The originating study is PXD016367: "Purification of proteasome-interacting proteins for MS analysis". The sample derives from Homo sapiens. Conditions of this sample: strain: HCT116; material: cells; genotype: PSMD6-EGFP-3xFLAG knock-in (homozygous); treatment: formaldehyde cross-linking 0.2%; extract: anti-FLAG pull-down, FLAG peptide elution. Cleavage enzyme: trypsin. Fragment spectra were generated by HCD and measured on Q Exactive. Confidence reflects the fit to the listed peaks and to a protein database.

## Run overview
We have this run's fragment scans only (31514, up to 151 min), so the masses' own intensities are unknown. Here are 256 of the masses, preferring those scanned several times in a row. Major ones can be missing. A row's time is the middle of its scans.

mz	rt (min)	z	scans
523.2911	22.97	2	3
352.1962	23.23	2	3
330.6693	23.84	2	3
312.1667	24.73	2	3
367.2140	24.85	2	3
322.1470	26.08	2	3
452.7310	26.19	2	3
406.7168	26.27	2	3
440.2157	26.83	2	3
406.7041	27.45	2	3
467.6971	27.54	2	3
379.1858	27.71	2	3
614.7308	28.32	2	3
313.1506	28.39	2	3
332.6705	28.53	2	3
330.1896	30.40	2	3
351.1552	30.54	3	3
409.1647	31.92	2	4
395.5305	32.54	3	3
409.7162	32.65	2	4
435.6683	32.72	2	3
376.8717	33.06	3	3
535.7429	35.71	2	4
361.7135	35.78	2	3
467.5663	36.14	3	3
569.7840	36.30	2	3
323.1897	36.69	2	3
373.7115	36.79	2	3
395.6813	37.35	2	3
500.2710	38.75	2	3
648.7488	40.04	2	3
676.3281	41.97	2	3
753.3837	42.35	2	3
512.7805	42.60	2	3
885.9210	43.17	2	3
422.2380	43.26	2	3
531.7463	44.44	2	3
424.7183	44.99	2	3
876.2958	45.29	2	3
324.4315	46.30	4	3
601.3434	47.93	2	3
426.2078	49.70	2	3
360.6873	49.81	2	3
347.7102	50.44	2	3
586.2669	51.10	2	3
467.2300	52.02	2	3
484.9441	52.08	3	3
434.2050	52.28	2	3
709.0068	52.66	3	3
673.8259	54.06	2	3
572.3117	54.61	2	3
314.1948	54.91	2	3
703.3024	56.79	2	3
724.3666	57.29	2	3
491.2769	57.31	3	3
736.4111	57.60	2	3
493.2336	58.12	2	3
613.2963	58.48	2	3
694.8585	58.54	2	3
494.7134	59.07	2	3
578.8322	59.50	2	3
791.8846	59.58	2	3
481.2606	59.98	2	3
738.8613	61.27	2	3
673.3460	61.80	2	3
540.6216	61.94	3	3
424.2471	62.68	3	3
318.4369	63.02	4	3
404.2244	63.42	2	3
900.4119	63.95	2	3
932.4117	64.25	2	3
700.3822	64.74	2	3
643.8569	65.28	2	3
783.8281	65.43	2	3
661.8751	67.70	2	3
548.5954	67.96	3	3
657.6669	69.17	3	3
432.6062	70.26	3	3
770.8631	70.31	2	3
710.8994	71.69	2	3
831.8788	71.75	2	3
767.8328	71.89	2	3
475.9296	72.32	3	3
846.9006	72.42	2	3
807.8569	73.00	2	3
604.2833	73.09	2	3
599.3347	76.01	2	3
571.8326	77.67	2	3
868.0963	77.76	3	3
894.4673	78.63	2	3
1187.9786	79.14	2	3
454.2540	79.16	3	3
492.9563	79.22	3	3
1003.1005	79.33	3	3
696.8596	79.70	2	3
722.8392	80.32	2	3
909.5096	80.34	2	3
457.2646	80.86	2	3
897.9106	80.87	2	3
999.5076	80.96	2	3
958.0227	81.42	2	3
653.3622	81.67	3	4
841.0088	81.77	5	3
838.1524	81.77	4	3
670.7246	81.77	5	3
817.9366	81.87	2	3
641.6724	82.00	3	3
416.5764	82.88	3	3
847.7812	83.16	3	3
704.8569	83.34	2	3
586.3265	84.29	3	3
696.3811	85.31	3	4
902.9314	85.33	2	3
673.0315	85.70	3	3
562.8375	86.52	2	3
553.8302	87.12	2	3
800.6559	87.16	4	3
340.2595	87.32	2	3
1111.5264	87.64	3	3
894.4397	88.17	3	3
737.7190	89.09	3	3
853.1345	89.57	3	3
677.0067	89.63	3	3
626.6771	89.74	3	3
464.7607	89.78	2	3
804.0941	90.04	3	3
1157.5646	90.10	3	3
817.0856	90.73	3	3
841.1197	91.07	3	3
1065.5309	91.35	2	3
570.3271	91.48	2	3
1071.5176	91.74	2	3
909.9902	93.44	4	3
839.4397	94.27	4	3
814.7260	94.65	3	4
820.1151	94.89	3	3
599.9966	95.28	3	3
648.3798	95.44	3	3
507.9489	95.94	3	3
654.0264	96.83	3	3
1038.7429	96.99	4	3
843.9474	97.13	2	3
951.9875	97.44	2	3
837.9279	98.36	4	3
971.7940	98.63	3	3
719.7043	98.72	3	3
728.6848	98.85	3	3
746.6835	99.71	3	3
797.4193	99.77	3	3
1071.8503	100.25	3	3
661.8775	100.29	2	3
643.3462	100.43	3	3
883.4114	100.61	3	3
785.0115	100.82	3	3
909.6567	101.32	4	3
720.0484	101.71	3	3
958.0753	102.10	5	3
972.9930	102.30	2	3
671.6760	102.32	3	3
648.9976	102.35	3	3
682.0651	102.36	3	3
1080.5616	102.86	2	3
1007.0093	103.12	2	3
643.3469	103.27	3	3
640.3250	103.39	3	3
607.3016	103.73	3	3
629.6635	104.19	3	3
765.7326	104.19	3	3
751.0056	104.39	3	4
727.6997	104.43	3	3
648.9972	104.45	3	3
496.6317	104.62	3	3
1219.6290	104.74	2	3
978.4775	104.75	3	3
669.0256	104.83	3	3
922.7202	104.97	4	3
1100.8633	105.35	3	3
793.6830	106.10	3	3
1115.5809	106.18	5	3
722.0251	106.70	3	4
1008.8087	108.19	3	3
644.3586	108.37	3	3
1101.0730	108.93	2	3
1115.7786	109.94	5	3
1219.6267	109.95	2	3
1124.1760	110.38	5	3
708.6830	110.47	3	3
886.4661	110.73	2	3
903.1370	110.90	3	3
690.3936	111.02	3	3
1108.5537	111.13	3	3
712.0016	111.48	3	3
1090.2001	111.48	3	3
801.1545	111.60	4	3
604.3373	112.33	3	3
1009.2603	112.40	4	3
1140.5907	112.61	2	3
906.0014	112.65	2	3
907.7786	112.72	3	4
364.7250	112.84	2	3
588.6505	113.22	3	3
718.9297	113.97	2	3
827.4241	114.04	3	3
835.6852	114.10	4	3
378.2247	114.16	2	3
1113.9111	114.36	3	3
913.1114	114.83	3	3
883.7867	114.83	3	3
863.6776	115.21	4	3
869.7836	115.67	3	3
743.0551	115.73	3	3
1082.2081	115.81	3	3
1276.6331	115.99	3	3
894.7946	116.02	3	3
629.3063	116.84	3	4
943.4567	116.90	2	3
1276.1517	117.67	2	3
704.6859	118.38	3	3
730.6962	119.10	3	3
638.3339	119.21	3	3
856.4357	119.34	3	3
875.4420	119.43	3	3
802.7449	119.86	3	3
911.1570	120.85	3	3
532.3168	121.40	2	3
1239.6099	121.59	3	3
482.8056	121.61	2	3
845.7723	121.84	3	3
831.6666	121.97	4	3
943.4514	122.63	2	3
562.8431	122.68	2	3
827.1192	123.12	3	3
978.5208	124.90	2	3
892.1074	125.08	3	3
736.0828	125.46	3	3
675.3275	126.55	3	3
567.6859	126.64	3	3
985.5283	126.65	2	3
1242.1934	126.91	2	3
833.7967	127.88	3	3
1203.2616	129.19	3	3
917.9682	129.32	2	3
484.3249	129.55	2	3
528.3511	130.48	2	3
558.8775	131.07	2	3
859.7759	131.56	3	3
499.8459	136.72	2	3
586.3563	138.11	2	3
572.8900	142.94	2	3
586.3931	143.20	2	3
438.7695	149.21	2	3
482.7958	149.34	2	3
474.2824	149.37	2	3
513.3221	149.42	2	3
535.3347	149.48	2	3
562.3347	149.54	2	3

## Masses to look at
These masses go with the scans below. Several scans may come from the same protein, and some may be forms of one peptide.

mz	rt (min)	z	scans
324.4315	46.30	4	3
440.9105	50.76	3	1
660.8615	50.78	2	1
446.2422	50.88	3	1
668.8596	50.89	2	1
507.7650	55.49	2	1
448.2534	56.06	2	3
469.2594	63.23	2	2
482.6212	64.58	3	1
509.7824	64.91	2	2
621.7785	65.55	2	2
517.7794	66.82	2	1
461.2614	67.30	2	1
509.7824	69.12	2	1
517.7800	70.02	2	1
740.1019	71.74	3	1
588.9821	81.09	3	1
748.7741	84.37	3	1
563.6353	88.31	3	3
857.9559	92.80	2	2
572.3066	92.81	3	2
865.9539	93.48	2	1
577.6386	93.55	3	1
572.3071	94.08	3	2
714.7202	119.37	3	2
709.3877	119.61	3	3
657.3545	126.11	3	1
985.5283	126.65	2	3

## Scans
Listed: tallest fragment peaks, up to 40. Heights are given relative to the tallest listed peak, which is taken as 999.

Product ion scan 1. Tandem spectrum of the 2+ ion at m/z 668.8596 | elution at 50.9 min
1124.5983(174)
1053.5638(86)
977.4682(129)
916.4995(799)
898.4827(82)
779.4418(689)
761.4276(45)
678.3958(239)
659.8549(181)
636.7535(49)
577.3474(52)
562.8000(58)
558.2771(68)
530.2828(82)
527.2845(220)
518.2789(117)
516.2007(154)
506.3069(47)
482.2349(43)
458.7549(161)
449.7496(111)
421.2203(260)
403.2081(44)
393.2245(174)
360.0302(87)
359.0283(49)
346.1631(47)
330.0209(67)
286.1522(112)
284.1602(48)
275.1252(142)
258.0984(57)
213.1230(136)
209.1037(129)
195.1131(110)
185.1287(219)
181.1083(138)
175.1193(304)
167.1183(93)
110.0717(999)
Call: (+42.01)-AVAHHTTAAFIR - 0.85
Peak annotations: 110.07 immonium H; 175.12 y_1; 181.11 int AH-CO; 185.13 a_2; 195.11 b_2-H2O; 209.10 int AH; 213.12 b_2; 275.13 int HH; 284.16 b_3; 346.16 int AHH; 393.22 a_4; 403.21 b_4-H2O; 421.22 b_4; 449.75 y_8-H2O 2+; 458.75 y_8 2+; 506.31 y_4; 518.28 y_9-H2O 2+; 527.28 y_9 2+; 530.28 a_5; 558.28 b_5; 562.80 y_10 2+; 577.35 y_5; 659.85 p-H2O 2+; 678.40 y_6; 761.43 y_7-H2O; 779.44 y_7; 898.48 y_8-H2O; 916.50 y_8; 1053.56 y_9; 1124.60 y_10

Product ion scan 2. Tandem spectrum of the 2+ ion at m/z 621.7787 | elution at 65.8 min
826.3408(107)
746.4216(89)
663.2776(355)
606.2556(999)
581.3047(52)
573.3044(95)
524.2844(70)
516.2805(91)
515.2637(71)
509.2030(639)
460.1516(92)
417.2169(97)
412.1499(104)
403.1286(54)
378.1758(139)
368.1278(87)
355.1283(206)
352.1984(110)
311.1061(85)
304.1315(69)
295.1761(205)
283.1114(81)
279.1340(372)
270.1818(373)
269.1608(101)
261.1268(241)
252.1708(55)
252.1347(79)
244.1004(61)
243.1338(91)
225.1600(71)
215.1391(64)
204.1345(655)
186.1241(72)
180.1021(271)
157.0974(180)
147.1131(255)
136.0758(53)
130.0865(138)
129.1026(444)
Call: GVLM(+15.99)YGPPGC(+47.98)GK - 0.90
Peak annotations: 129.10 a_2; 130.09 y_1-NH3; 136.08 immonium Y; 147.11 y_1; 157.10 b_2; 186.12 y_2-H2O; 204.13 y_2; 252.13 int GPP; 252.17 b_3-H2O; 261.13 int LM(+15.99); 270.18 b_3; 283.11 int M(+15.99)Y-CO; 311.11 int M(+15.99)Y; 355.13 y_3; 368.13 int M(+15.99)YG; 403.13 int PPGC(+47.98); 412.15 y_4; 417.22 b_4; 460.15 int PPGC(+47.98)G; 509.20 y_5; 516.28 b_5-CH4SO; 573.30 b_6-CH4SO; 606.26 y_6; 663.28 y_7; 826.34 y_8

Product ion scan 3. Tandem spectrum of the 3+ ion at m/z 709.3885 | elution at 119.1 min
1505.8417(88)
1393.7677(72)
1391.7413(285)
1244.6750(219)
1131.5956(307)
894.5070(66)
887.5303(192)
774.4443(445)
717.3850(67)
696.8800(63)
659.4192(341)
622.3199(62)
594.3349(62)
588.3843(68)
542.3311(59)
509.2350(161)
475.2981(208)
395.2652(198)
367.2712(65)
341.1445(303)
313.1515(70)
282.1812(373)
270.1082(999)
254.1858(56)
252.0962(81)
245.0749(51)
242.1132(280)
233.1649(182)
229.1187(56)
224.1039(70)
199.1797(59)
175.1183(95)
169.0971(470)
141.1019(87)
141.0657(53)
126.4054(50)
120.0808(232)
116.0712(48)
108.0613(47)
Call: (+26.02)-ENAPAIIFIDEIDAIATKR - 0.90
Peak annotations: 120.08 immonium F; 141.10 int AP-CO; 169.10 int AP; 175.12 y_1; 229.12 int ID; 242.11 a_2; 245.07 int DE; 252.10 b_2-H2O; 270.11 b_2; 282.18 int PAI; 313.15 a_3; 341.14 b_3; 395.27 int PAII; 475.30 y_4; 509.24 b_5; 542.33 int PAIIF; 588.38 y_5; 622.32 b_6; 659.42 y_6; 717.39 b_7-H2O; 774.44 y_7; 887.53 y_8; 1131.60 y_10; 1244.68 y_11; 1391.74 y_12

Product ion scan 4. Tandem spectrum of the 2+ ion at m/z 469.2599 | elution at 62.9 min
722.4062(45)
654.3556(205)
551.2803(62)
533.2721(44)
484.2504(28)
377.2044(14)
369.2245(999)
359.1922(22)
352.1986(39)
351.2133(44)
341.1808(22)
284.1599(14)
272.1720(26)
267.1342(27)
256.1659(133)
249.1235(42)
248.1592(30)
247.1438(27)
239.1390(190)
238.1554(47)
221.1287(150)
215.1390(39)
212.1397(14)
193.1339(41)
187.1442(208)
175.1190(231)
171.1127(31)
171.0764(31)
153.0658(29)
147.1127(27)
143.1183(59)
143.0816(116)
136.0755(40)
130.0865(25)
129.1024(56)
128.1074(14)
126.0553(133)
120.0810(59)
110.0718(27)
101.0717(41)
Call: (+42.01)-QIGIDPPR - 0.90
Peak annotations: 101.07 immonium Q; 143.08 a_1; 143.12 int IG-CO; 171.08 b_1; 171.11 int IG; 175.12 y_1; 256.17 a_2; 267.13 b_2-NH3; 272.17 y_2; 284.16 b_2; 341.18 b_3; 351.21 y_3-H2O; 352.20 y_3-NH3; 369.22 y_3; 484.25 y_4; 551.28 b_5-H2O; 654.36 y_6

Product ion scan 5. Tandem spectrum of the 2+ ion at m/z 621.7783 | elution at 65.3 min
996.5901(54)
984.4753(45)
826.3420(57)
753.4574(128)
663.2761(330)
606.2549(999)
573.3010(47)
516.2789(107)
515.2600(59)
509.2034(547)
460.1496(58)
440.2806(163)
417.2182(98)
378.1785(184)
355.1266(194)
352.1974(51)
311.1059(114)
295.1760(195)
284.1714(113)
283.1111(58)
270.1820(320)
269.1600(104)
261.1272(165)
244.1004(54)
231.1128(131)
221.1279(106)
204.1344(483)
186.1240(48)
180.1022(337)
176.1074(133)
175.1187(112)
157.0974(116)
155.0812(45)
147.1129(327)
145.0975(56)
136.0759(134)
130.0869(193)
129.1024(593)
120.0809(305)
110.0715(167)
The same precursor as scan 2. Recurring here: that scan's b_4, y_1, y_2, y_3, y_5, y_6, y_7 and y_8.
Call: GVLM(+15.99)YGPPGC(+47.98)GK - 0.90
Peak annotations: 129.10 a_2; 130.09 y_1-NH3; 136.08 immonium Y; 147.11 y_1; 155.08 int GP; 157.10 b_2; 186.12 y_2-H2O; 204.13 y_2; 261.13 int LM(+15.99); 270.18 b_3; 283.11 int M(+15.99)Y-CO; 311.11 int M(+15.99)Y; 355.13 y_3; 417.22 b_4; 460.15 int PPGC(+47.98)G; 509.20 y_5; 516.28 b_5-CH4SO; 573.30 b_6-CH4SO; 606.25 y_6; 663.28 y_7; 826.34 y_8

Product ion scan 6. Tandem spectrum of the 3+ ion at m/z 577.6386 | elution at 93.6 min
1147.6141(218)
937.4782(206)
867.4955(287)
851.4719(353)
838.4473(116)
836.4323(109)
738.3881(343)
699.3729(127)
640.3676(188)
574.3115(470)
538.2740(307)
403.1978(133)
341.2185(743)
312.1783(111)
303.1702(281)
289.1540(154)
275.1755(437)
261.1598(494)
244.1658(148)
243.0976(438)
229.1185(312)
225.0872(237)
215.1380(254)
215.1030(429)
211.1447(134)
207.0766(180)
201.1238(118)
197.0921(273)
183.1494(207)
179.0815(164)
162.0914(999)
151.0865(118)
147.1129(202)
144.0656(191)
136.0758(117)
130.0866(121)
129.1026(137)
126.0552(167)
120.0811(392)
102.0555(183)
Call: (+42.01)-EAVELPLTHFELYK - 0.35
Peak annotations: 102.06 immonium E; 120.08 immonium F; 129.10 y_1-H2O; 130.09 y_1-NH3; 136.08 immonium Y; 144.07 a_1; 147.11 y_1; 215.10 a_2; 225.09 b_2-H2O; 243.10 b_2; 574.31 y_9 2+; 699.37 y_5; 836.43 y_6; 937.48 y_7; 1147.61 y_9

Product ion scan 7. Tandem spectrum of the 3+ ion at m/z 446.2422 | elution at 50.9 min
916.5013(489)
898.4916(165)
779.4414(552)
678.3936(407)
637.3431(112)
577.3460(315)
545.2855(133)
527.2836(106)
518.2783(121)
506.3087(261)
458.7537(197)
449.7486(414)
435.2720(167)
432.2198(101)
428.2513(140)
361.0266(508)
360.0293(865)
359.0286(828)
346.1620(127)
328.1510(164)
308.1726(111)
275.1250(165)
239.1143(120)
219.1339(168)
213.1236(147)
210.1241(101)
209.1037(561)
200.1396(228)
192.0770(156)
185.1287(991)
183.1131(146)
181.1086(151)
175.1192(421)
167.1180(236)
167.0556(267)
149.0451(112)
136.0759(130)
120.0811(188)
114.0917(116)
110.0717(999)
Same neutral mass as scan 1, in a different charge state and at about the same time. Shared peaks include scan 1's y_1, y_4, y_5, y_6, y_7, y_8, y_8 2+ and y_9 2+.
Call: (+42.01)-AVAHHTTAAFIR - 0.80
Peak annotations: 110.07 immonium H; 120.08 immonium F; 175.12 y_1; 181.11 int AH-CO; 185.13 a_2; 209.10 int AH; 213.12 b_2; 239.11 int HT; 275.13 int HH; 308.17 int VAH; 346.16 int AHH; 435.27 y_3; 449.75 y_8-H2O 2+; 458.75 y_8 2+; 506.31 y_4; 518.28 y_9-H2O 2+; 527.28 y_9 2+; 577.35 y_5; 678.39 y_6; 779.44 y_7; 898.49 y_8-H2O; 916.50 y_8

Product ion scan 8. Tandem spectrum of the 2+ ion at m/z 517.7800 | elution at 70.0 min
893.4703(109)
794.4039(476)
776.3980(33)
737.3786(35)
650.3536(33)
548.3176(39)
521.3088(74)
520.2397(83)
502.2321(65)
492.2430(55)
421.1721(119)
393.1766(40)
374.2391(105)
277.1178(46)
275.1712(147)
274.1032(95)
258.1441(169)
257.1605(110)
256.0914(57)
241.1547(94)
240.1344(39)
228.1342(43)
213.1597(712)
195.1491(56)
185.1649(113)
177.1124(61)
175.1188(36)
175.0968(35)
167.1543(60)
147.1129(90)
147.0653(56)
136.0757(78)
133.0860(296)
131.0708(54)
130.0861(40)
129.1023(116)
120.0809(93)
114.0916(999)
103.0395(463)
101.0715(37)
Call: (+42.01)-VVGSEFVQK - 0.85
Peak annotations: 101.07 immonium Q; 114.09 a_1; 120.08 immonium F; 129.10 y_1-H2O; 130.09 y_1-NH3; 147.11 y_1; 213.16 a_2; 228.13 int VQ; 241.15 b_2; 256.09 int GSE-H2O; 257.16 y_2-H2O; 258.14 y_2-NH3; 274.10 int GSE; 275.17 y_2; 277.12 int EF; 374.24 y_3; 421.17 int GSEF; 521.31 y_4; 650.35 y_5; 737.38 y_6; 776.40 y_7-H2O; 794.40 y_7; 893.47 y_8

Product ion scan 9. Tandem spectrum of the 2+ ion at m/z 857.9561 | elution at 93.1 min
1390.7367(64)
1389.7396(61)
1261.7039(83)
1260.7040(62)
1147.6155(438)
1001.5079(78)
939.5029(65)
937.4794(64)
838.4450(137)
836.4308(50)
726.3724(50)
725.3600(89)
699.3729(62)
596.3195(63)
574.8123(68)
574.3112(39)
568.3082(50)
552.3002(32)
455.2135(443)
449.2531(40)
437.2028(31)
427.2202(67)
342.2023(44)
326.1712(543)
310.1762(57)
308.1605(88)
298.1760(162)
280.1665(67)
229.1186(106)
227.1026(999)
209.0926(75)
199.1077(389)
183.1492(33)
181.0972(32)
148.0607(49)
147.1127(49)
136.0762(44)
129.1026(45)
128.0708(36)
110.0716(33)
Call: (+26.02)-EAVELPLTHFELYK - 0.85
Peak annotations: 110.07 immonium H; 128.07 a_1; 129.10 y_1-H2O; 136.08 immonium Y; 147.11 y_1; 199.11 a_2; 209.09 b_2-H2O; 227.10 b_2; 229.12 int VE; 298.18 a_3; 308.16 b_3-H2O; 310.18 y_2; 326.17 b_3; 342.20 int VEL; 427.22 a_4; 437.20 b_4-H2O; 449.25 int PLTH; 455.21 b_4; 552.30 y_4; 574.31 y_9 2+; 596.32 int PLTHF; 699.37 y_5; 725.36 int PLTHFE; 836.43 y_6; 937.48 y_7; 1147.62 y_9; 1260.70 y_10; 1261.70 y_10 isotope; 1389.74 y_11; 1390.74 y_11 isotope

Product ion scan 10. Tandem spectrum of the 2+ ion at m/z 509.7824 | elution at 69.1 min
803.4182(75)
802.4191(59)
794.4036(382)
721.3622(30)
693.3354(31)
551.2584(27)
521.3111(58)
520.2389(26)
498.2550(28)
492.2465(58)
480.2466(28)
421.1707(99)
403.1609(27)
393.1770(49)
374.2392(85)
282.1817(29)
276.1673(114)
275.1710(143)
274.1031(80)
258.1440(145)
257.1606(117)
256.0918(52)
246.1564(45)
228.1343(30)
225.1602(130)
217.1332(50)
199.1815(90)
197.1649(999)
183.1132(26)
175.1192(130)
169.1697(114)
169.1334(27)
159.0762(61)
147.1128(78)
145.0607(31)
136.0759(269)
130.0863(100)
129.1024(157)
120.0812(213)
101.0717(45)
Against scan 8, this peptide measures about 16.00 Da lighter. The peaks in common include that scan's y_1, y_2, y_3, y_4 and y_7. Shifted by that mass: scan 8's b_2 to 225.16.
Call: (+26.02)-VVGSEFVQK - 0.85
Peak annotations: 101.07 immonium Q; 120.08 immonium F; 129.10 y_1-H2O; 130.09 y_1-NH3; 145.06 int GS; 147.11 y_1; 197.16 a_2; 225.16 b_2; 228.13 int VQ; 256.09 int GSE-H2O; 257.16 y_2-H2O; 258.14 y_2-NH3; 274.10 int GSE; 275.17 y_2; 282.18 b_3; 374.24 y_3; 421.17 int GSEF; 480.25 b_5-H2O; 498.26 b_5; 521.31 y_4; 794.40 y_7

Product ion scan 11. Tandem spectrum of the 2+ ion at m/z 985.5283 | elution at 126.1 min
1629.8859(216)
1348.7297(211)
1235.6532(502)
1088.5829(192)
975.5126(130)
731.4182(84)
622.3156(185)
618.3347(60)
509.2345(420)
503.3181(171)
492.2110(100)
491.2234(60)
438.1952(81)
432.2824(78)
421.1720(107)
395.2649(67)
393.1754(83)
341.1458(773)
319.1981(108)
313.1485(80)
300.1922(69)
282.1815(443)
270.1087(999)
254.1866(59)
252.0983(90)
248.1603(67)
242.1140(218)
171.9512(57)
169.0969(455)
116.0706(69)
Compared with scan 3, the neutral mass is about 156.10 Da lighter. The peaks in common include scan 3's b_2, b_3, b_5 and b_6. Shifted by that mass: that scan's y_4 to 319.20 (y_3 here), y_5 to 432.28 (y_4 here), y_6 to 503.32 (y_5 here), y_7 to 618.33 (y_6 here), y_8 to 731.42 (y_7 here).
Call: (+26.02)-ENAPAIIFIDEIDAIATK - 0.90
Peak annotations: 169.10 int AP; 242.11 a_2; 248.16 y_2; 252.10 b_2-H2O; 270.11 b_2; 282.18 int PAI; 313.15 a_3; 319.20 y_3; 341.15 b_3; 395.26 int PAII; 421.17 b_4-NH3; 432.28 y_4; 438.20 b_4; 491.22 b_5-H2O; 492.21 b_5-NH3; 503.32 y_5; 509.23 b_5; 618.33 y_6; 622.32 b_6; 731.42 y_7; 975.51 y_9; 1088.58 y_10; 1235.65 y_11; 1348.73 y_12; 1629.89 y_15

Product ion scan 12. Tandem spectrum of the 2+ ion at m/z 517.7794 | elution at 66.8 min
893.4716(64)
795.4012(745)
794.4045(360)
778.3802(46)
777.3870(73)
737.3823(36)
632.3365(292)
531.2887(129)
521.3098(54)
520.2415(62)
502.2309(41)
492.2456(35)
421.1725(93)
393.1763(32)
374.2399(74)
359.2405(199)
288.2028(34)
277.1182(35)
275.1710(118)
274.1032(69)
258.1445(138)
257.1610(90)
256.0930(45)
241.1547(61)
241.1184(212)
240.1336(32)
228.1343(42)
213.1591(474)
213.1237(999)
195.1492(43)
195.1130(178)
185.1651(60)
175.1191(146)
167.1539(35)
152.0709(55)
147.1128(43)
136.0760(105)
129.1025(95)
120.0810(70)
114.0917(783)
Same precursor as scan 8, but 3 min earlier. The peaks in common include scan 8's b_2, y_1, y_2, y_3, y_4, y_6, y_7 and y_8.
Call: (+42.01)-VVGSEFVQK - 0.85
Peak annotations: 114.09 a_1; 120.08 immonium F; 129.10 y_1-H2O; 147.11 y_1; 213.16 a_2; 228.13 int VQ; 241.15 b_2; 256.09 int GSE-H2O; 257.16 y_2-H2O; 258.14 y_2-NH3; 274.10 int GSE; 275.17 y_2; 277.12 int EF; 374.24 y_3; 421.17 int GSEF; 521.31 y_4; 632.34 y_5-H2O; 737.38 y_6; 794.40 y_7; 893.47 y_8

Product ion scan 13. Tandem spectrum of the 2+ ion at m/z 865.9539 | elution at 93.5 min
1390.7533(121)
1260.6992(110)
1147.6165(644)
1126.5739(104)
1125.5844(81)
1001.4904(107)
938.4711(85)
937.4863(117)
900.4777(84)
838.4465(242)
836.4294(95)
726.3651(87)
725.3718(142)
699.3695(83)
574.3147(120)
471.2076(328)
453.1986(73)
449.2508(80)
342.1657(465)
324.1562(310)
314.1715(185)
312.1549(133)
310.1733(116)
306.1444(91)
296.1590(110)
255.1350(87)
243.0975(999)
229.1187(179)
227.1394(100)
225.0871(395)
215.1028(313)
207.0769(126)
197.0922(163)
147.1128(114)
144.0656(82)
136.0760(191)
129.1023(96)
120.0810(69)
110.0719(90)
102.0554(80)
Relative to scan 9, the neutral mass is about 16.00 Da heavier. The peaks in common include scan 9's y_1, y_2, y_5, y_6, y_7, y_9, y_9 2+ and y_10. Shifted by that mass: scan 9's b_2 to 243.10, b_3 to 342.17, b_4 to 471.21.
Call: (+42.01)-EAVELPLTHFELYK - 0.65
Peak annotations: 102.06 immonium E; 110.07 immonium H; 120.08 immonium F; 129.10 y_1-H2O; 136.08 immonium Y; 144.07 a_1; 147.11 y_1; 215.10 a_2; 225.09 b_2-H2O; 229.12 int VE; 243.10 b_2; 310.17 y_2; 314.17 a_3; 324.16 b_3-H2O; 342.17 b_3; 449.25 int PLTH; 453.20 b_4-H2O; 471.21 b_4; 574.31 y_9 2+; 699.37 y_5; 836.43 y_6; 937.49 y_7; 1147.62 y_9; 1260.70 y_10

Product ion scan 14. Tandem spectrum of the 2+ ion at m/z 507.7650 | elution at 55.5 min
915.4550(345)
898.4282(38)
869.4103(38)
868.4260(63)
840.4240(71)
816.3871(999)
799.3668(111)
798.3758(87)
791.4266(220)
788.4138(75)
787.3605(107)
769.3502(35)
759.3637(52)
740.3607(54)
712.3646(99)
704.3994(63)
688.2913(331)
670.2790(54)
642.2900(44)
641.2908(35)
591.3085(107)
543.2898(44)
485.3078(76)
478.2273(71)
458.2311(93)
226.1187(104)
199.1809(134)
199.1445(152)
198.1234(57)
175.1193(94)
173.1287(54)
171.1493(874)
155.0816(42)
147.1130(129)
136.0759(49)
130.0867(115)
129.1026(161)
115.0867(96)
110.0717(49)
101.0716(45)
Call: VVGSEFVQK plus a sodium ion in place of a proton (+21.982 Da), site not determined - 0.90
Peak annotations: 101.07 immonium Q; 129.10 y_1-H2O; 130.09 y_1-NH3; 147.11 y_1; 171.15 a_2; 199.14 b_2; 458.23 y_8 2+; 641.29 b_6; 712.36 a_7; 740.36 b_7; 759.36 y_6; 798.38 y_7-H2O; 799.37 y_7-NH3; 816.39 y_7; 840.42 a_8; 868.43 b_8; 898.43 y_8-NH3; 915.46 y_8

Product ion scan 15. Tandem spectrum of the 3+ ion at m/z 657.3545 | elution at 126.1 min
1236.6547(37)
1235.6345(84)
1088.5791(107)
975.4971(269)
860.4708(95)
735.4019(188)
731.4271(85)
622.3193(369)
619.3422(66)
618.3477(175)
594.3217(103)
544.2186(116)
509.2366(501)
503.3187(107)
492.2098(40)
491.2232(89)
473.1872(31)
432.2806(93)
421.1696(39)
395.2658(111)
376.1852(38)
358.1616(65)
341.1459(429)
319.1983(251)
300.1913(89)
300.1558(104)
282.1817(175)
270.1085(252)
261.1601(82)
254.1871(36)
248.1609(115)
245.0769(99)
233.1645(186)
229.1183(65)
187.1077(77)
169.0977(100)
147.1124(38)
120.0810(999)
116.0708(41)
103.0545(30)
The same neutral mass as scan 11, in a different charge state and at about the same time. Shared peaks include that scan's y_2, y_3, y_4, y_5, y_6, y_7, y_9 and y_10.
Call: (+26.02)-ENAPAIIFIDEIDAIATK - 0.90
Peak annotations: 116.07 y_2-NH3 2+; 120.08 immonium F; 147.11 y_1; 169.10 int AP; 229.12 int ID; 233.16 int IF-CO; 245.08 int DE; 248.16 y_2; 261.16 int IF; 270.11 b_2; 282.18 int PAI; 300.16 int IDA; 319.20 y_3; 341.15 b_3; 358.16 int IDE; 376.19 int FID; 395.27 int PAII; 421.17 b_4-NH3; 432.28 y_4; 473.19 int DEID; 491.22 b_5-H2O; 492.21 b_5-NH3; 503.32 y_5; 509.24 b_5; 594.32 a_6; 618.35 y_6; 622.32 b_6; 731.43 y_7; 735.40 b_7; 860.47 y_8; 975.50 y_9; 1088.58 y_10

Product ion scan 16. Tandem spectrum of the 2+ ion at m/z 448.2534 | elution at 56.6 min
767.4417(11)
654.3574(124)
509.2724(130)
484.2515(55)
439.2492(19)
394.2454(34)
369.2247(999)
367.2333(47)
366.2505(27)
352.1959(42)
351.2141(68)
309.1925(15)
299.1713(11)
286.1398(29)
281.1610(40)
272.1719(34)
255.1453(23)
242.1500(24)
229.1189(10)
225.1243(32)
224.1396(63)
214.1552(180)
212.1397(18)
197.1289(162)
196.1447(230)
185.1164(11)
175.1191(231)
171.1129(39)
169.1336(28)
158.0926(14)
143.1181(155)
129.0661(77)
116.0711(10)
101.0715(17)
Against scan 4, this peptide measures about 42.01 Da lighter. Recurring here: scan 4's y_1, y_2, y_3, y_4 and y_6. Moved by the same mass: that scan's b_2 to 242.15, b_3 to 299.17.
Call: QIGIDPPR - 0.99
Peak annotations: 101.07 a_1; 143.12 int IG-CO; 158.09 y_1-NH3; 171.11 int IG; 175.12 y_1; 214.16 a_2; 224.14 b_2-H2O; 225.12 b_2-NH3; 229.12 int ID; 242.15 b_2; 255.15 y_2-NH3; 272.17 y_2; 281.16 b_3-H2O; 286.14 int GID; 299.17 b_3; 351.21 y_3-H2O; 352.20 y_3-NH3; 369.22 y_3; 394.25 b_4-H2O; 439.25 p-H2O 2+; 484.25 y_4; 509.27 b_5-H2O; 654.36 y_6; 767.44 y_7

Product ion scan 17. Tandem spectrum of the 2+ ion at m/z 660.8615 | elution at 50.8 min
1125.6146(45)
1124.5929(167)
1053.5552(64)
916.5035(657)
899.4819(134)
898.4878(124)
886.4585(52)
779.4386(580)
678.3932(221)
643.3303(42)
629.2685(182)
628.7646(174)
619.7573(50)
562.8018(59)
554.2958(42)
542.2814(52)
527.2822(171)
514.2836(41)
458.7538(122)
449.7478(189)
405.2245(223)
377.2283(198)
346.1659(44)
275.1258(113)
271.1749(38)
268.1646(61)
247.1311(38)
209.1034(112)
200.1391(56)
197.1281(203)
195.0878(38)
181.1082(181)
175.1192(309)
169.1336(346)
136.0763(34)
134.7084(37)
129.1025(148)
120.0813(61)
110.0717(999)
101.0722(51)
Relative to scan 1, the neutral mass is about 16.00 Da lighter. Recurring here: scan 1's y_6, y_7, y_8, y_8 2+, y_9, y_9 2+, y_10 and y_10 2+. Shifted by that mass: that scan's b_2 to 197.13, b_3 to 268.16, b_4 to 405.22, b_5 to 542.28.
Call: (+26.02)-AVAHHTTAAFIR - 0.90
Peak annotations: 110.07 immonium H; 120.08 immonium F; 169.13 a_2; 175.12 y_1; 181.11 int AH-CO; 197.13 b_2; 209.10 int AH; 247.13 int HH-CO; 268.16 b_3; 271.17 y_2-NH3; 275.13 int HH; 377.23 a_4; 405.22 b_4; 449.75 y_8-H2O 2+; 458.75 y_8 2+; 527.28 y_9 2+; 542.28 b_5; 562.80 y_10 2+; 643.33 b_6; 678.39 y_6; 779.44 y_7; 886.46 b_9; 898.49 y_8-H2O; 899.48 y_8-NH3; 916.50 y_8; 1053.56 y_9; 1124.59 y_10

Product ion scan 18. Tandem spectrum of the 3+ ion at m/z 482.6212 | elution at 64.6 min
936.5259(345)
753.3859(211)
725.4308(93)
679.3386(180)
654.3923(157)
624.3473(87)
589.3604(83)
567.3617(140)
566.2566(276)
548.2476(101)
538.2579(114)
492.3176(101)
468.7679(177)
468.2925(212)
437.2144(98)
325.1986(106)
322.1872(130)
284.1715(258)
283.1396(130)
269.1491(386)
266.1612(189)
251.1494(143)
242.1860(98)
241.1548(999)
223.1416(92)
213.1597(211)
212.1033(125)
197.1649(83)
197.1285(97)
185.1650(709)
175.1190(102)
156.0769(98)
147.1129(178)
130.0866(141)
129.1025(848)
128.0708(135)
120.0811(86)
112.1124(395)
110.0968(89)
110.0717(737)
Call: (+26.02)-ELLKPNASVALHK - 0.80
Peak annotations: 110.07 immonium H; 128.07 a_1; 129.10 y_1-H2O; 130.09 y_1-NH3; 147.11 y_1; 212.10 int PN; 241.15 a_2; 242.19 int LK; 251.15 int LH; 266.16 y_2-H2O; 269.15 b_2; 283.14 int PNA; 284.17 y_2; 322.19 int ALH; 468.29 y_4; 468.77 y_9 2+; 492.32 b_4-H2O; 567.36 y_5; 589.36 y_11 2+; 654.39 y_6; 725.43 y_7; 936.53 y_9

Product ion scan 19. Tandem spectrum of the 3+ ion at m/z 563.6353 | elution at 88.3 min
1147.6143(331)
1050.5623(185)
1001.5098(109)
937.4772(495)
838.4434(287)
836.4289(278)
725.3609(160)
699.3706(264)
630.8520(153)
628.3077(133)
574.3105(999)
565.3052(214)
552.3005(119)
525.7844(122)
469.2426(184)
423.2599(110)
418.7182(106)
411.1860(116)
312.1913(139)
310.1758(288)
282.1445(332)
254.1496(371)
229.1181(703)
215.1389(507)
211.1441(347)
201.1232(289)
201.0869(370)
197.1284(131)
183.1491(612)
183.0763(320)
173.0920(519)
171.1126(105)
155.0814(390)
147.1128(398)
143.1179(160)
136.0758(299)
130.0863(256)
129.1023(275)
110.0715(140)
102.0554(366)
Relative to scan 9, the neutral mass is about 26.01 Da lighter. Recurring here: scan 9's y_1, y_2, y_4, y_5, y_6, y_7, y_9 and y_9 2+. Shifted by that mass: that scan's b_2 to 201.09.
Call: EAVELPLTHFELYK - 0.99
Peak annotations: 102.06 a_1; 110.07 immonium H; 129.10 y_1-H2O; 130.09 y_1-NH3; 136.08 immonium Y; 143.12 int AV-CO; 147.11 y_1; 171.11 int AV; 173.09 a_2; 183.08 b_2-H2O; 183.15 int LP-CO; 197.13 int LT-H2O; 201.09 b_2; 201.12 int VE-CO; 211.14 int LP; 215.14 int LT; 229.12 int VE; 282.14 b_3-H2O; 310.18 y_2; 312.19 int PLT; 411.19 b_4-H2O; 418.72 y_6 2+; 423.26 y_3; 469.24 y_7 2+; 525.78 y_8 2+; 552.30 y_4; 565.31 y_9-H2O 2+; 574.31 y_9 2+; 630.85 y_10 2+; 699.37 y_5; 725.36 int PLTHFE; 836.43 y_6; 937.48 y_7; 1050.56 y_8; 1147.61 y_9

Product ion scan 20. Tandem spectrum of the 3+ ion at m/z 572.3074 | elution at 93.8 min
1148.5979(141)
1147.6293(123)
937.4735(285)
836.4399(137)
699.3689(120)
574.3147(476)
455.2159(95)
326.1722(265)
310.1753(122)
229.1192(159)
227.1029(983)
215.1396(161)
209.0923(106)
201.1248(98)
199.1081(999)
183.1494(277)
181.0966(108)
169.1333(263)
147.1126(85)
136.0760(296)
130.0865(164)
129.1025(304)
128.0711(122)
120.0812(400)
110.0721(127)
Same neutral mass as scan 9, in a different charge state. The peaks in common include that scan's b_4, y_1, y_2, y_5, y_6, y_7, y_9 and y_9 2+.
Call: (+26.02)-EAVELPLTHFELYK - 0.85
Peak annotations: 110.07 immonium H; 120.08 immonium F; 128.07 a_1; 129.10 y_1-H2O; 130.09 y_1-NH3; 136.08 immonium Y; 147.11 y_1; 199.11 a_2; 201.12 int VE-CO; 209.09 b_2-H2O; 215.14 int LT; 227.10 b_2; 229.12 int VE; 310.18 y_2; 326.17 b_3; 455.22 b_4; 574.31 y_9 2+; 699.37 y_5; 836.44 y_6; 937.47 y_7; 1147.63 y_9

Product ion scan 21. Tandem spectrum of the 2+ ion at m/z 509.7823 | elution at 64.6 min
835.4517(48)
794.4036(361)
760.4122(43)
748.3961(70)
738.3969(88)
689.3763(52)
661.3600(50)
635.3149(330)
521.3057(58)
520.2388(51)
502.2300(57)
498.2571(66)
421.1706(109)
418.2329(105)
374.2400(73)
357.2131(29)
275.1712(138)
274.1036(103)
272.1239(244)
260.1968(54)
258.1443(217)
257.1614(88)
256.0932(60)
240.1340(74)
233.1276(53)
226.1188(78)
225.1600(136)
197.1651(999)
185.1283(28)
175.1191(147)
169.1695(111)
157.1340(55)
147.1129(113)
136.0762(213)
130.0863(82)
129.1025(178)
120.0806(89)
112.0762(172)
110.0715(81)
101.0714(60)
The same precursor as scan 10, but 4 min earlier. Recurring here: scan 10's b_2, b_5, y_1, y_2, y_3, y_4 and y_7.
Call: (+26.02)-VVGSEFVQK - 0.80
Peak annotations: 101.07 immonium Q; 120.08 immonium F; 129.10 y_1-H2O; 130.09 y_1-NH3; 147.11 y_1; 197.17 a_2; 225.16 b_2; 256.09 int GSE-H2O; 257.16 y_2-H2O; 258.14 y_2-NH3; 274.10 int GSE; 275.17 y_2; 357.21 y_3-NH3; 374.24 y_3; 421.17 int GSEF; 498.26 b_5; 521.31 y_4; 794.40 y_7

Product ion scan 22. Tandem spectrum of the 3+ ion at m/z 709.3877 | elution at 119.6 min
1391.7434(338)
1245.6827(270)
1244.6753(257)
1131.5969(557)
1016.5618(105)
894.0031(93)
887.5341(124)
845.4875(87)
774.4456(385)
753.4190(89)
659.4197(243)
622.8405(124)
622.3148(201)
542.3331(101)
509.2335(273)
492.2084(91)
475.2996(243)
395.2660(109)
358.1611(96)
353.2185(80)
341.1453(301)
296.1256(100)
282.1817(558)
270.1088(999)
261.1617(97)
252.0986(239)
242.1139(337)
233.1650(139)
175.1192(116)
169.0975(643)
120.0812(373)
Same precursor as scan 3. Shared peaks include scan 3's y_1, y_4, y_6, y_7, y_8, y_10, y_11 and y_12.
Call: (+26.02)-ENAPAIIFIDEIDAIATKR - 0.90
Peak annotations: 120.08 immonium F; 169.10 int AP; 175.12 y_1; 242.11 a_2; 252.10 b_2-H2O; 270.11 b_2; 282.18 int PAI; 341.15 b_3; 353.22 int APAI; 358.16 int IDE; 395.27 int PAII; 475.30 y_4; 492.21 b_5-NH3; 509.23 b_5; 542.33 int PAIIF; 622.31 b_6; 622.84 y_11 2+; 659.42 y_6; 774.45 y_7; 887.53 y_8; 1016.56 y_9; 1131.60 y_10; 1244.68 y_11; 1245.68 y_11 isotope; 1391.74 y_12

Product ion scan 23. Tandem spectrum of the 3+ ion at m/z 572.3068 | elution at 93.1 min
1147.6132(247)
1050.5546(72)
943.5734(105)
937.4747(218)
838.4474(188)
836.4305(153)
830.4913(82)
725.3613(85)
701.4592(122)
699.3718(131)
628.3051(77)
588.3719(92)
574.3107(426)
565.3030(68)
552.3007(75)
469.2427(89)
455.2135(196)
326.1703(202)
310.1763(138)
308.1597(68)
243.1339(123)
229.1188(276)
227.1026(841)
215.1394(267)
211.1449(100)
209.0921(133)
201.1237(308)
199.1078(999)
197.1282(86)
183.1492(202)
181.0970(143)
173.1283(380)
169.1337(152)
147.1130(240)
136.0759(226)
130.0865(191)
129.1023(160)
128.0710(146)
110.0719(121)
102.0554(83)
The same neutral mass as scan 9, in a different charge state and at about the same time. Shared peaks include that scan's y_1, y_2, y_4, y_5, y_6, y_7, y_9 and y_9 2+.
Call: (+26.02)-EAVELPLTHFELYK - 0.85
Peak annotations: 102.06 immonium E; 110.07 immonium H; 128.07 a_1; 129.10 y_1-H2O; 130.09 y_1-NH3; 136.08 immonium Y; 147.11 y_1; 183.15 int LP-CO; 197.13 int LT-H2O; 199.11 a_2; 201.12 int VE-CO; 209.09 b_2-H2O; 211.14 int LP; 215.14 int LT; 227.10 b_2; 229.12 int VE; 243.13 int EL; 308.16 b_3-H2O; 310.18 y_2; 326.17 b_3; 455.21 b_4; 469.24 y_7 2+; 552.30 y_4; 565.30 y_9-H2O 2+; 574.31 y_9 2+; 699.37 y_5; 725.36 int PLTHFE; 836.43 y_6; 937.47 y_7; 1050.55 y_8; 1147.61 y_9

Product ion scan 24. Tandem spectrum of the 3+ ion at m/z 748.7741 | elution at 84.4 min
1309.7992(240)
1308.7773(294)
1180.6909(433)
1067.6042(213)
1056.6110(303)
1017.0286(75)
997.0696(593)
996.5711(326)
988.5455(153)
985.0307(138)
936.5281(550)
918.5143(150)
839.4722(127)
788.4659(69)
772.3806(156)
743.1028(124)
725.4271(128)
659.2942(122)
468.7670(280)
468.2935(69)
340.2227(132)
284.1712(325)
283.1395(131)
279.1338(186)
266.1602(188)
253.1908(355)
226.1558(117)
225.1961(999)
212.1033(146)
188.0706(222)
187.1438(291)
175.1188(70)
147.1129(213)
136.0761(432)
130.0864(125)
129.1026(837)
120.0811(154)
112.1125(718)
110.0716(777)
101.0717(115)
Call: (+26.02)-ILSTIDRELLKPNASVALHK - 0.85
Peak annotations: 110.07 immonium H; 112.11 a_1; 129.10 y_1-H2O; 130.09 y_1-NH3; 147.11 y_1; 212.10 int PN; 225.20 a_2; 226.16 int KP; 253.19 b_2; 266.16 y_2-H2O; 283.14 int PNA; 284.17 y_2; 340.22 b_3; 468.29 y_4; 468.77 y_9 2+; 725.43 y_7; 743.10 p-NH3 3+; 788.47 y_14 2+; 839.47 y_8; 918.51 y_9-H2O; 936.53 y_9; 996.57 y_18 2+; 997.07 y_18 2+ isotope; 1067.60 b_9; 1180.69 b_10; 1308.78 b_11

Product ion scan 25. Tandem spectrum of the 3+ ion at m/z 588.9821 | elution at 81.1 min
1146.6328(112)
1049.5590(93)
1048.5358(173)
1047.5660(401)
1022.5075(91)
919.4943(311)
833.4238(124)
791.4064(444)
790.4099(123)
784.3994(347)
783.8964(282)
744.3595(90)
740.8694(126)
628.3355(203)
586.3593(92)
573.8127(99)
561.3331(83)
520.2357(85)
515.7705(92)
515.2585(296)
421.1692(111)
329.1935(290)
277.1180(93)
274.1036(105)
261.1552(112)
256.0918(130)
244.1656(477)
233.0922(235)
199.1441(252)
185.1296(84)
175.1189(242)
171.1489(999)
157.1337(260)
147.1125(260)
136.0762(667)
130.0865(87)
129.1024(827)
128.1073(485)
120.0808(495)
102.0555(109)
Call: VVGSEFVQKYLGEGPR - 0.99
Peak annotations: 102.06 immonium E; 120.08 immonium F; 136.08 immonium Y; 171.15 a_2; 175.12 y_1; 199.14 b_2; 256.09 int GSE-H2O; 274.10 int GSE; 277.12 int EF; 329.19 y_3; 421.17 int GSEF; 515.26 y_5; 515.77 y_9-NH3 2+; 573.81 y_10 2+; 628.34 y_6; 783.90 y_14 2+; 784.40 y_14 2+ isotope; 791.41 y_7; 833.42 y_15 2+; 919.49 y_8; 1047.57 y_9; 1146.63 y_10

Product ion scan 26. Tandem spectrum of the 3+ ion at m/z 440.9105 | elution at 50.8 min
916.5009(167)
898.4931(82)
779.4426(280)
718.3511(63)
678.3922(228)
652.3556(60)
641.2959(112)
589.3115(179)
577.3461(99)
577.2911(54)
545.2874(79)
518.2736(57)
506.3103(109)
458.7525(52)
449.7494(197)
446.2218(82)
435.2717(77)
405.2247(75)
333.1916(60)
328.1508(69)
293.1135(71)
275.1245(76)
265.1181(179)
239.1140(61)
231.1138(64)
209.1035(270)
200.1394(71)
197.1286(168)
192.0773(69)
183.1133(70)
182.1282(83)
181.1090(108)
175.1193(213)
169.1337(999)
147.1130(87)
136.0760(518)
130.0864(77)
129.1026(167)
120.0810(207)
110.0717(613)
The same neutral mass as scan 17, at another charge and at about the same time. The peaks in common include scan 17's b_2, b_4, y_1, y_6, y_7, y_8 and y_8 2+.
Call: (+26.02)-AVAHHTTAAFIR - 0.80
Peak annotations: 110.07 immonium H; 120.08 immonium F; 169.13 a_2; 175.12 y_1; 181.11 int AH-CO; 197.13 b_2; 209.10 int AH; 239.11 int HT; 275.12 int HH; 405.22 b_4; 435.27 y_3; 449.75 y_8-H2O 2+; 458.75 y_8 2+; 506.31 y_4; 518.27 y_9-H2O 2+; 577.35 y_5; 678.39 y_6; 779.44 y_7; 898.49 y_8-H2O; 916.50 y_8

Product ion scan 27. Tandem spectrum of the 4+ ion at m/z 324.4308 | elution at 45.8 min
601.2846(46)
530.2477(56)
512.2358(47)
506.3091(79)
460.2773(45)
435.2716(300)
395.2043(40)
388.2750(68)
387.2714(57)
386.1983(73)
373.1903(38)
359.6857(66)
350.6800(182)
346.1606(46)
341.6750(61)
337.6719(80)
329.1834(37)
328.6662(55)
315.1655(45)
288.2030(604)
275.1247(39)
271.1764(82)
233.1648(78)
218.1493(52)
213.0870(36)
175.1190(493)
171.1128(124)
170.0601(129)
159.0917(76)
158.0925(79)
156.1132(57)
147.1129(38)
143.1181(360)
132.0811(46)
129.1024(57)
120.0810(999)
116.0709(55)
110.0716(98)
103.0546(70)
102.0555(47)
Relative to scan 1, this peptide measures about 42.01 Da lighter. Shared peaks include that scan's y_1 and y_4. Shifted by that mass: that scan's b_2 to 171.11.
Call: AVAHHTTAAFIR - 0.99
Peak annotations: 110.07 immonium H; 120.08 immonium F; 143.12 a_2; 158.09 y_1-NH3; 171.11 b_2; 175.12 y_1; 271.18 y_2-NH3; 275.12 int HH; 288.20 y_2; 346.16 int AHH; 350.68 b_7-H2O 2+; 359.69 b_7 2+; 386.20 b_8-H2O 2+; 395.20 b_8 2+; 435.27 y_3; 506.31 y_4

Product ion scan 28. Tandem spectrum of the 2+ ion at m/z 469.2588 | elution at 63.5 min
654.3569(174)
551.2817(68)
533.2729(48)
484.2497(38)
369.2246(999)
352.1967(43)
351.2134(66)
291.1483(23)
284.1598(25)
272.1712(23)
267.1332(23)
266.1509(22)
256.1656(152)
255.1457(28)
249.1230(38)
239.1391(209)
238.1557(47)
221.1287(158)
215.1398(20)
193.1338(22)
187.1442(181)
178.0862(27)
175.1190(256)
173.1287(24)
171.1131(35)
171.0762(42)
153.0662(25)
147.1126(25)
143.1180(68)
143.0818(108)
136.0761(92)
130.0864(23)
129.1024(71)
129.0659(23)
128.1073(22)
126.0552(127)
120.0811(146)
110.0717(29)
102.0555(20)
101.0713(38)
The same precursor as scan 4. Shared peaks include scan 4's b_1, b_2, y_1, y_2, y_3, y_4 and y_6.
Call: (+42.01)-QIGIDPPR - 0.85
Peak annotations: 101.07 immonium Q; 143.08 a_1; 143.12 int IG-CO; 171.08 b_1; 171.11 int IG; 175.12 y_1; 255.15 y_2-NH3; 256.17 a_2; 266.15 b_2-H2O; 267.13 b_2-NH3; 272.17 y_2; 284.16 b_2; 351.21 y_3-H2O; 352.20 y_3-NH3; 369.22 y_3; 484.25 y_4; 551.28 b_5-H2O; 654.36 y_6

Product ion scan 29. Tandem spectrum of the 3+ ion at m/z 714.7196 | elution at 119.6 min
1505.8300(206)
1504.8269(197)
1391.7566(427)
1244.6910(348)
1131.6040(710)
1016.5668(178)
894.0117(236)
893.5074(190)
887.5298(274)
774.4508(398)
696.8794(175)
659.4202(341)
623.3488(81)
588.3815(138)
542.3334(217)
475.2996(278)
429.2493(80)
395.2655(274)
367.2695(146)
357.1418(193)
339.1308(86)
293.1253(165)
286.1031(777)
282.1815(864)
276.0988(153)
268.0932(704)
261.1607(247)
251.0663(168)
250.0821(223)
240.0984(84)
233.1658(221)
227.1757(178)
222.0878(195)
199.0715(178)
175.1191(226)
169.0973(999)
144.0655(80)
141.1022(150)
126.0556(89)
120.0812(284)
Relative to scan 3, this peptide measures about 15.99 Da heavier. Shared peaks include that scan's y_4, y_5, y_6, y_7, y_8, y_10, y_11 and y_12. Moved by the same mass: that scan's b_2 to 286.10, b_3 to 357.14.
Call: (+42.01)-ENAPAIIFIDEIDAIATKR - 0.75
Peak annotations: 120.08 immonium F; 141.10 int AP-CO; 144.07 a_1; 169.10 int AP; 175.12 y_1; 227.18 int II; 233.17 int IF-CO; 261.16 int IF; 268.09 b_2-H2O; 282.18 int PAI; 286.10 b_2; 339.13 b_3-H2O; 357.14 b_3; 395.27 int PAII; 475.30 y_4; 542.33 int PAIIF; 588.38 y_5; 659.42 y_6; 774.45 y_7; 887.53 y_8; 893.51 y_16 2+; 894.01 y_16 2+ isotope; 1016.57 y_9; 1131.60 y_10; 1244.69 y_11; 1391.76 y_12; 1504.83 y_13; 1505.83 y_13 isotope

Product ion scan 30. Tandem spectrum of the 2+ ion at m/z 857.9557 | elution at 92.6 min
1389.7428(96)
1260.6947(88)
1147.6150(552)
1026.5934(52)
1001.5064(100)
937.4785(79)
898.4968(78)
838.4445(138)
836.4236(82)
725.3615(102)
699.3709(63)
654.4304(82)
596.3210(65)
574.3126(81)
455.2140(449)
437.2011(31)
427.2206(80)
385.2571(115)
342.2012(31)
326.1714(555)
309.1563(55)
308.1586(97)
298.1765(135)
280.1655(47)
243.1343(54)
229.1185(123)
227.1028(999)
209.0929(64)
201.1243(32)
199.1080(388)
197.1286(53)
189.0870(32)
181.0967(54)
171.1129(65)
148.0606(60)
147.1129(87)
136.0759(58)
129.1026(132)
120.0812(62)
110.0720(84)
The same precursor as scan 9. The peaks in common include scan 9's y_1, y_5, y_6, y_7, y_9, y_9 2+, y_10 and y_11.
Call: (+26.02)-EAVELPLTHFELYK - 0.80
Peak annotations: 110.07 immonium H; 120.08 immonium F; 129.10 y_1-H2O; 136.08 immonium Y; 147.11 y_1; 171.11 int AV; 199.11 a_2; 201.12 int VE-CO; 209.09 b_2-H2O; 227.10 b_2; 229.12 int VE; 243.13 int EL; 298.18 a_3; 308.16 b_3-H2O; 326.17 b_3; 342.20 int VEL; 427.22 a_4; 437.20 b_4-H2O; 455.21 b_4; 574.31 y_9 2+; 596.32 int PLTHF; 699.37 y_5; 725.36 int PLTHFE; 836.42 y_6; 937.48 y_7; 1147.62 y_9; 1260.69 y_10; 1389.74 y_11

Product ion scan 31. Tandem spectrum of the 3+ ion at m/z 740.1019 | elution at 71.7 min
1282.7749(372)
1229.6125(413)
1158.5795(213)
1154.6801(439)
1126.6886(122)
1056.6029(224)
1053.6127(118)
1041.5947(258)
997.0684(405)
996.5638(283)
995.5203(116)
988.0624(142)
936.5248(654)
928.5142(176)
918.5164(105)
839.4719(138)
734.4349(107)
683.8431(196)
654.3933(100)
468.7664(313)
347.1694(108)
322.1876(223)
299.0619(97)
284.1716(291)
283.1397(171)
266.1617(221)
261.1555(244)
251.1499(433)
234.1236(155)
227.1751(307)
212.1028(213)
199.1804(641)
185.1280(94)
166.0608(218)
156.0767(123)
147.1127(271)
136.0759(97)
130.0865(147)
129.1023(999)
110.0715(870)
Against scan 24, the neutral mass is about 26.02 Da lighter. Shared peaks include scan 24's y_1, y_2, y_8, y_9, y_9 2+ and y_18 2+. Moved by the same mass: that scan's b_2 to 227.18, b_9 to 1041.59, b_10 to 1154.68, b_11 to 1282.77.
Call: ILSTIDRELLKPNASVALHK - 0.90
Peak annotations: 110.07 immonium H; 129.10 y_1-H2O; 130.09 y_1-NH3; 147.11 y_1; 185.13 int AL; 199.18 a_2; 212.10 int PN; 227.18 b_2; 251.15 int LH; 266.16 y_2-H2O; 283.14 int PNA; 284.17 y_2; 322.19 int ALH; 468.77 y_9 2+; 654.39 y_6; 839.47 y_8; 918.52 y_9-H2O; 928.51 b_8; 936.52 y_9; 996.56 y_18 2+; 997.07 y_18 2+ isotope; 1041.59 b_9; 1126.69 a_10; 1154.68 b_10; 1282.77 b_11

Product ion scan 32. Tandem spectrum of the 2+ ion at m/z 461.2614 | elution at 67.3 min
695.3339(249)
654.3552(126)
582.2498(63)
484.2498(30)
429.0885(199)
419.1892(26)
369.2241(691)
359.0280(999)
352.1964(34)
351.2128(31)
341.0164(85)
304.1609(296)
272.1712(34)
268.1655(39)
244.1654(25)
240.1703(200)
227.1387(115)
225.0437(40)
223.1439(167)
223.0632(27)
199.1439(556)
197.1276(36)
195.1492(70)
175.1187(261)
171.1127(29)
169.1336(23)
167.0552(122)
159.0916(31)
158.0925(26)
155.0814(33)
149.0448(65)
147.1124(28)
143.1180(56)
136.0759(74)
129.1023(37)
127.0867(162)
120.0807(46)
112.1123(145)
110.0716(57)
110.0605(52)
Relative to scan 16, the neutral mass is about 26.02 Da heavier. The peaks in common include scan 16's y_1, y_2, y_3, y_4 and y_6. Moved by the same mass: that scan's b_2 to 268.17.
Call: (+26.02)-QIGIDPPR - 0.90
Peak annotations: 127.09 a_1; 155.08 b_1; 158.09 y_1-NH3; 175.12 y_1; 240.17 a_2; 268.17 b_2; 272.17 y_2; 351.21 y_3-H2O; 352.20 y_3-NH3; 369.22 y_3; 484.25 y_4; 654.36 y_6

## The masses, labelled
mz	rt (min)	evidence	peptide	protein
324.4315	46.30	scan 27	AVAHHTTAAFIR	PSMC4
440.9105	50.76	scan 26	(+26.02)-AVAHHTTAAFIR (uncertain)	PSMC4, if the peptide is right
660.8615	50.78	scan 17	(+26.02)-AVAHHTTAAFIR	PSMC4
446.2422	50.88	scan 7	(+42.01)-AVAHHTTAAFIR (uncertain)	PSMC4, if the peptide is right
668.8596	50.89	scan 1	(+42.01)-AVAHHTTAAFIR	PSMC4
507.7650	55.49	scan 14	VVGSEFVQK, carrying a sodium ion in place of a proton (+21.982 Da) at an undetermined site	PSMC4
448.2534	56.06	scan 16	QIGIDPPR	PSMC4
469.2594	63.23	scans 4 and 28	(+42.01)-QIGIDPPR	PSMC4
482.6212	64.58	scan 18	(+26.02)-ELLKPNASVALHK (uncertain)	PSMC4, if the peptide is right
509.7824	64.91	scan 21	(+26.02)-VVGSEFVQK (uncertain)	PSMC4, if the peptide is right
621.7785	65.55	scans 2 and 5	GVLM(+15.99)YGPPGC(+47.98)GK	PSMC4
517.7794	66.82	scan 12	(+42.01)-VVGSEFVQK	PSMC4
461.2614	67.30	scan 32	(+26.02)-QIGIDPPR	PSMC4
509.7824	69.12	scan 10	(+26.02)-VVGSEFVQK	PSMC4
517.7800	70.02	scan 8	(+42.01)-VVGSEFVQK	PSMC4
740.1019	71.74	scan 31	ILSTIDRELLKPNASVALHK	PSMC4
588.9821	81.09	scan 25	VVGSEFVQKYLGEGPR	PSMC4
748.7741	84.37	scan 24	(+26.02)-ILSTIDRELLKPNASVALHK	PSMC4
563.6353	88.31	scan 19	EAVELPLTHFELYK	PSMC4
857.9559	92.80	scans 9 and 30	(+26.02)-EAVELPLTHFELYK	PSMC4
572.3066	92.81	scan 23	(+26.02)-EAVELPLTHFELYK	PSMC4
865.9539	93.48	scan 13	(+42.01)-EAVELPLTHFELYK (uncertain)	PSMC4, if the peptide is right
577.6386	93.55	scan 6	(+42.01)-EAVELPLTHFELYK (only a guess)	PSMC4, if the peptide is right
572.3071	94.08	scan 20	(+26.02)-EAVELPLTHFELYK	PSMC4
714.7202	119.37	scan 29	(+42.01)-ENAPAIIFIDEIDAIATKR (uncertain)	PSMC4, if the peptide is right
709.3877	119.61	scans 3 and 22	(+26.02)-ENAPAIIFIDEIDAIATKR	PSMC4
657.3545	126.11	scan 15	(+26.02)-ENAPAIIFIDEIDAIATK	PSMC4
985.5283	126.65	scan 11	(+26.02)-ENAPAIIFIDEIDAIATK	PSMC4

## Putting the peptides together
- Scans 1, 2, 3, 4, 5, 8, 9, 10, 11, 12, 14, 15, 16, 17, 19, 20, 22, 23, 24, 25, 27, 28, 31 and 32: 9 peptides of 26S proteasome regulatory subunit 6B (PSMC4, P43686). These scans cover residues 115-134, 179-212, 218-245 and 256-274 of its 418 residues. Scans 6, 7, 13, 18, 21, 26, 29 and 30 may belong here too.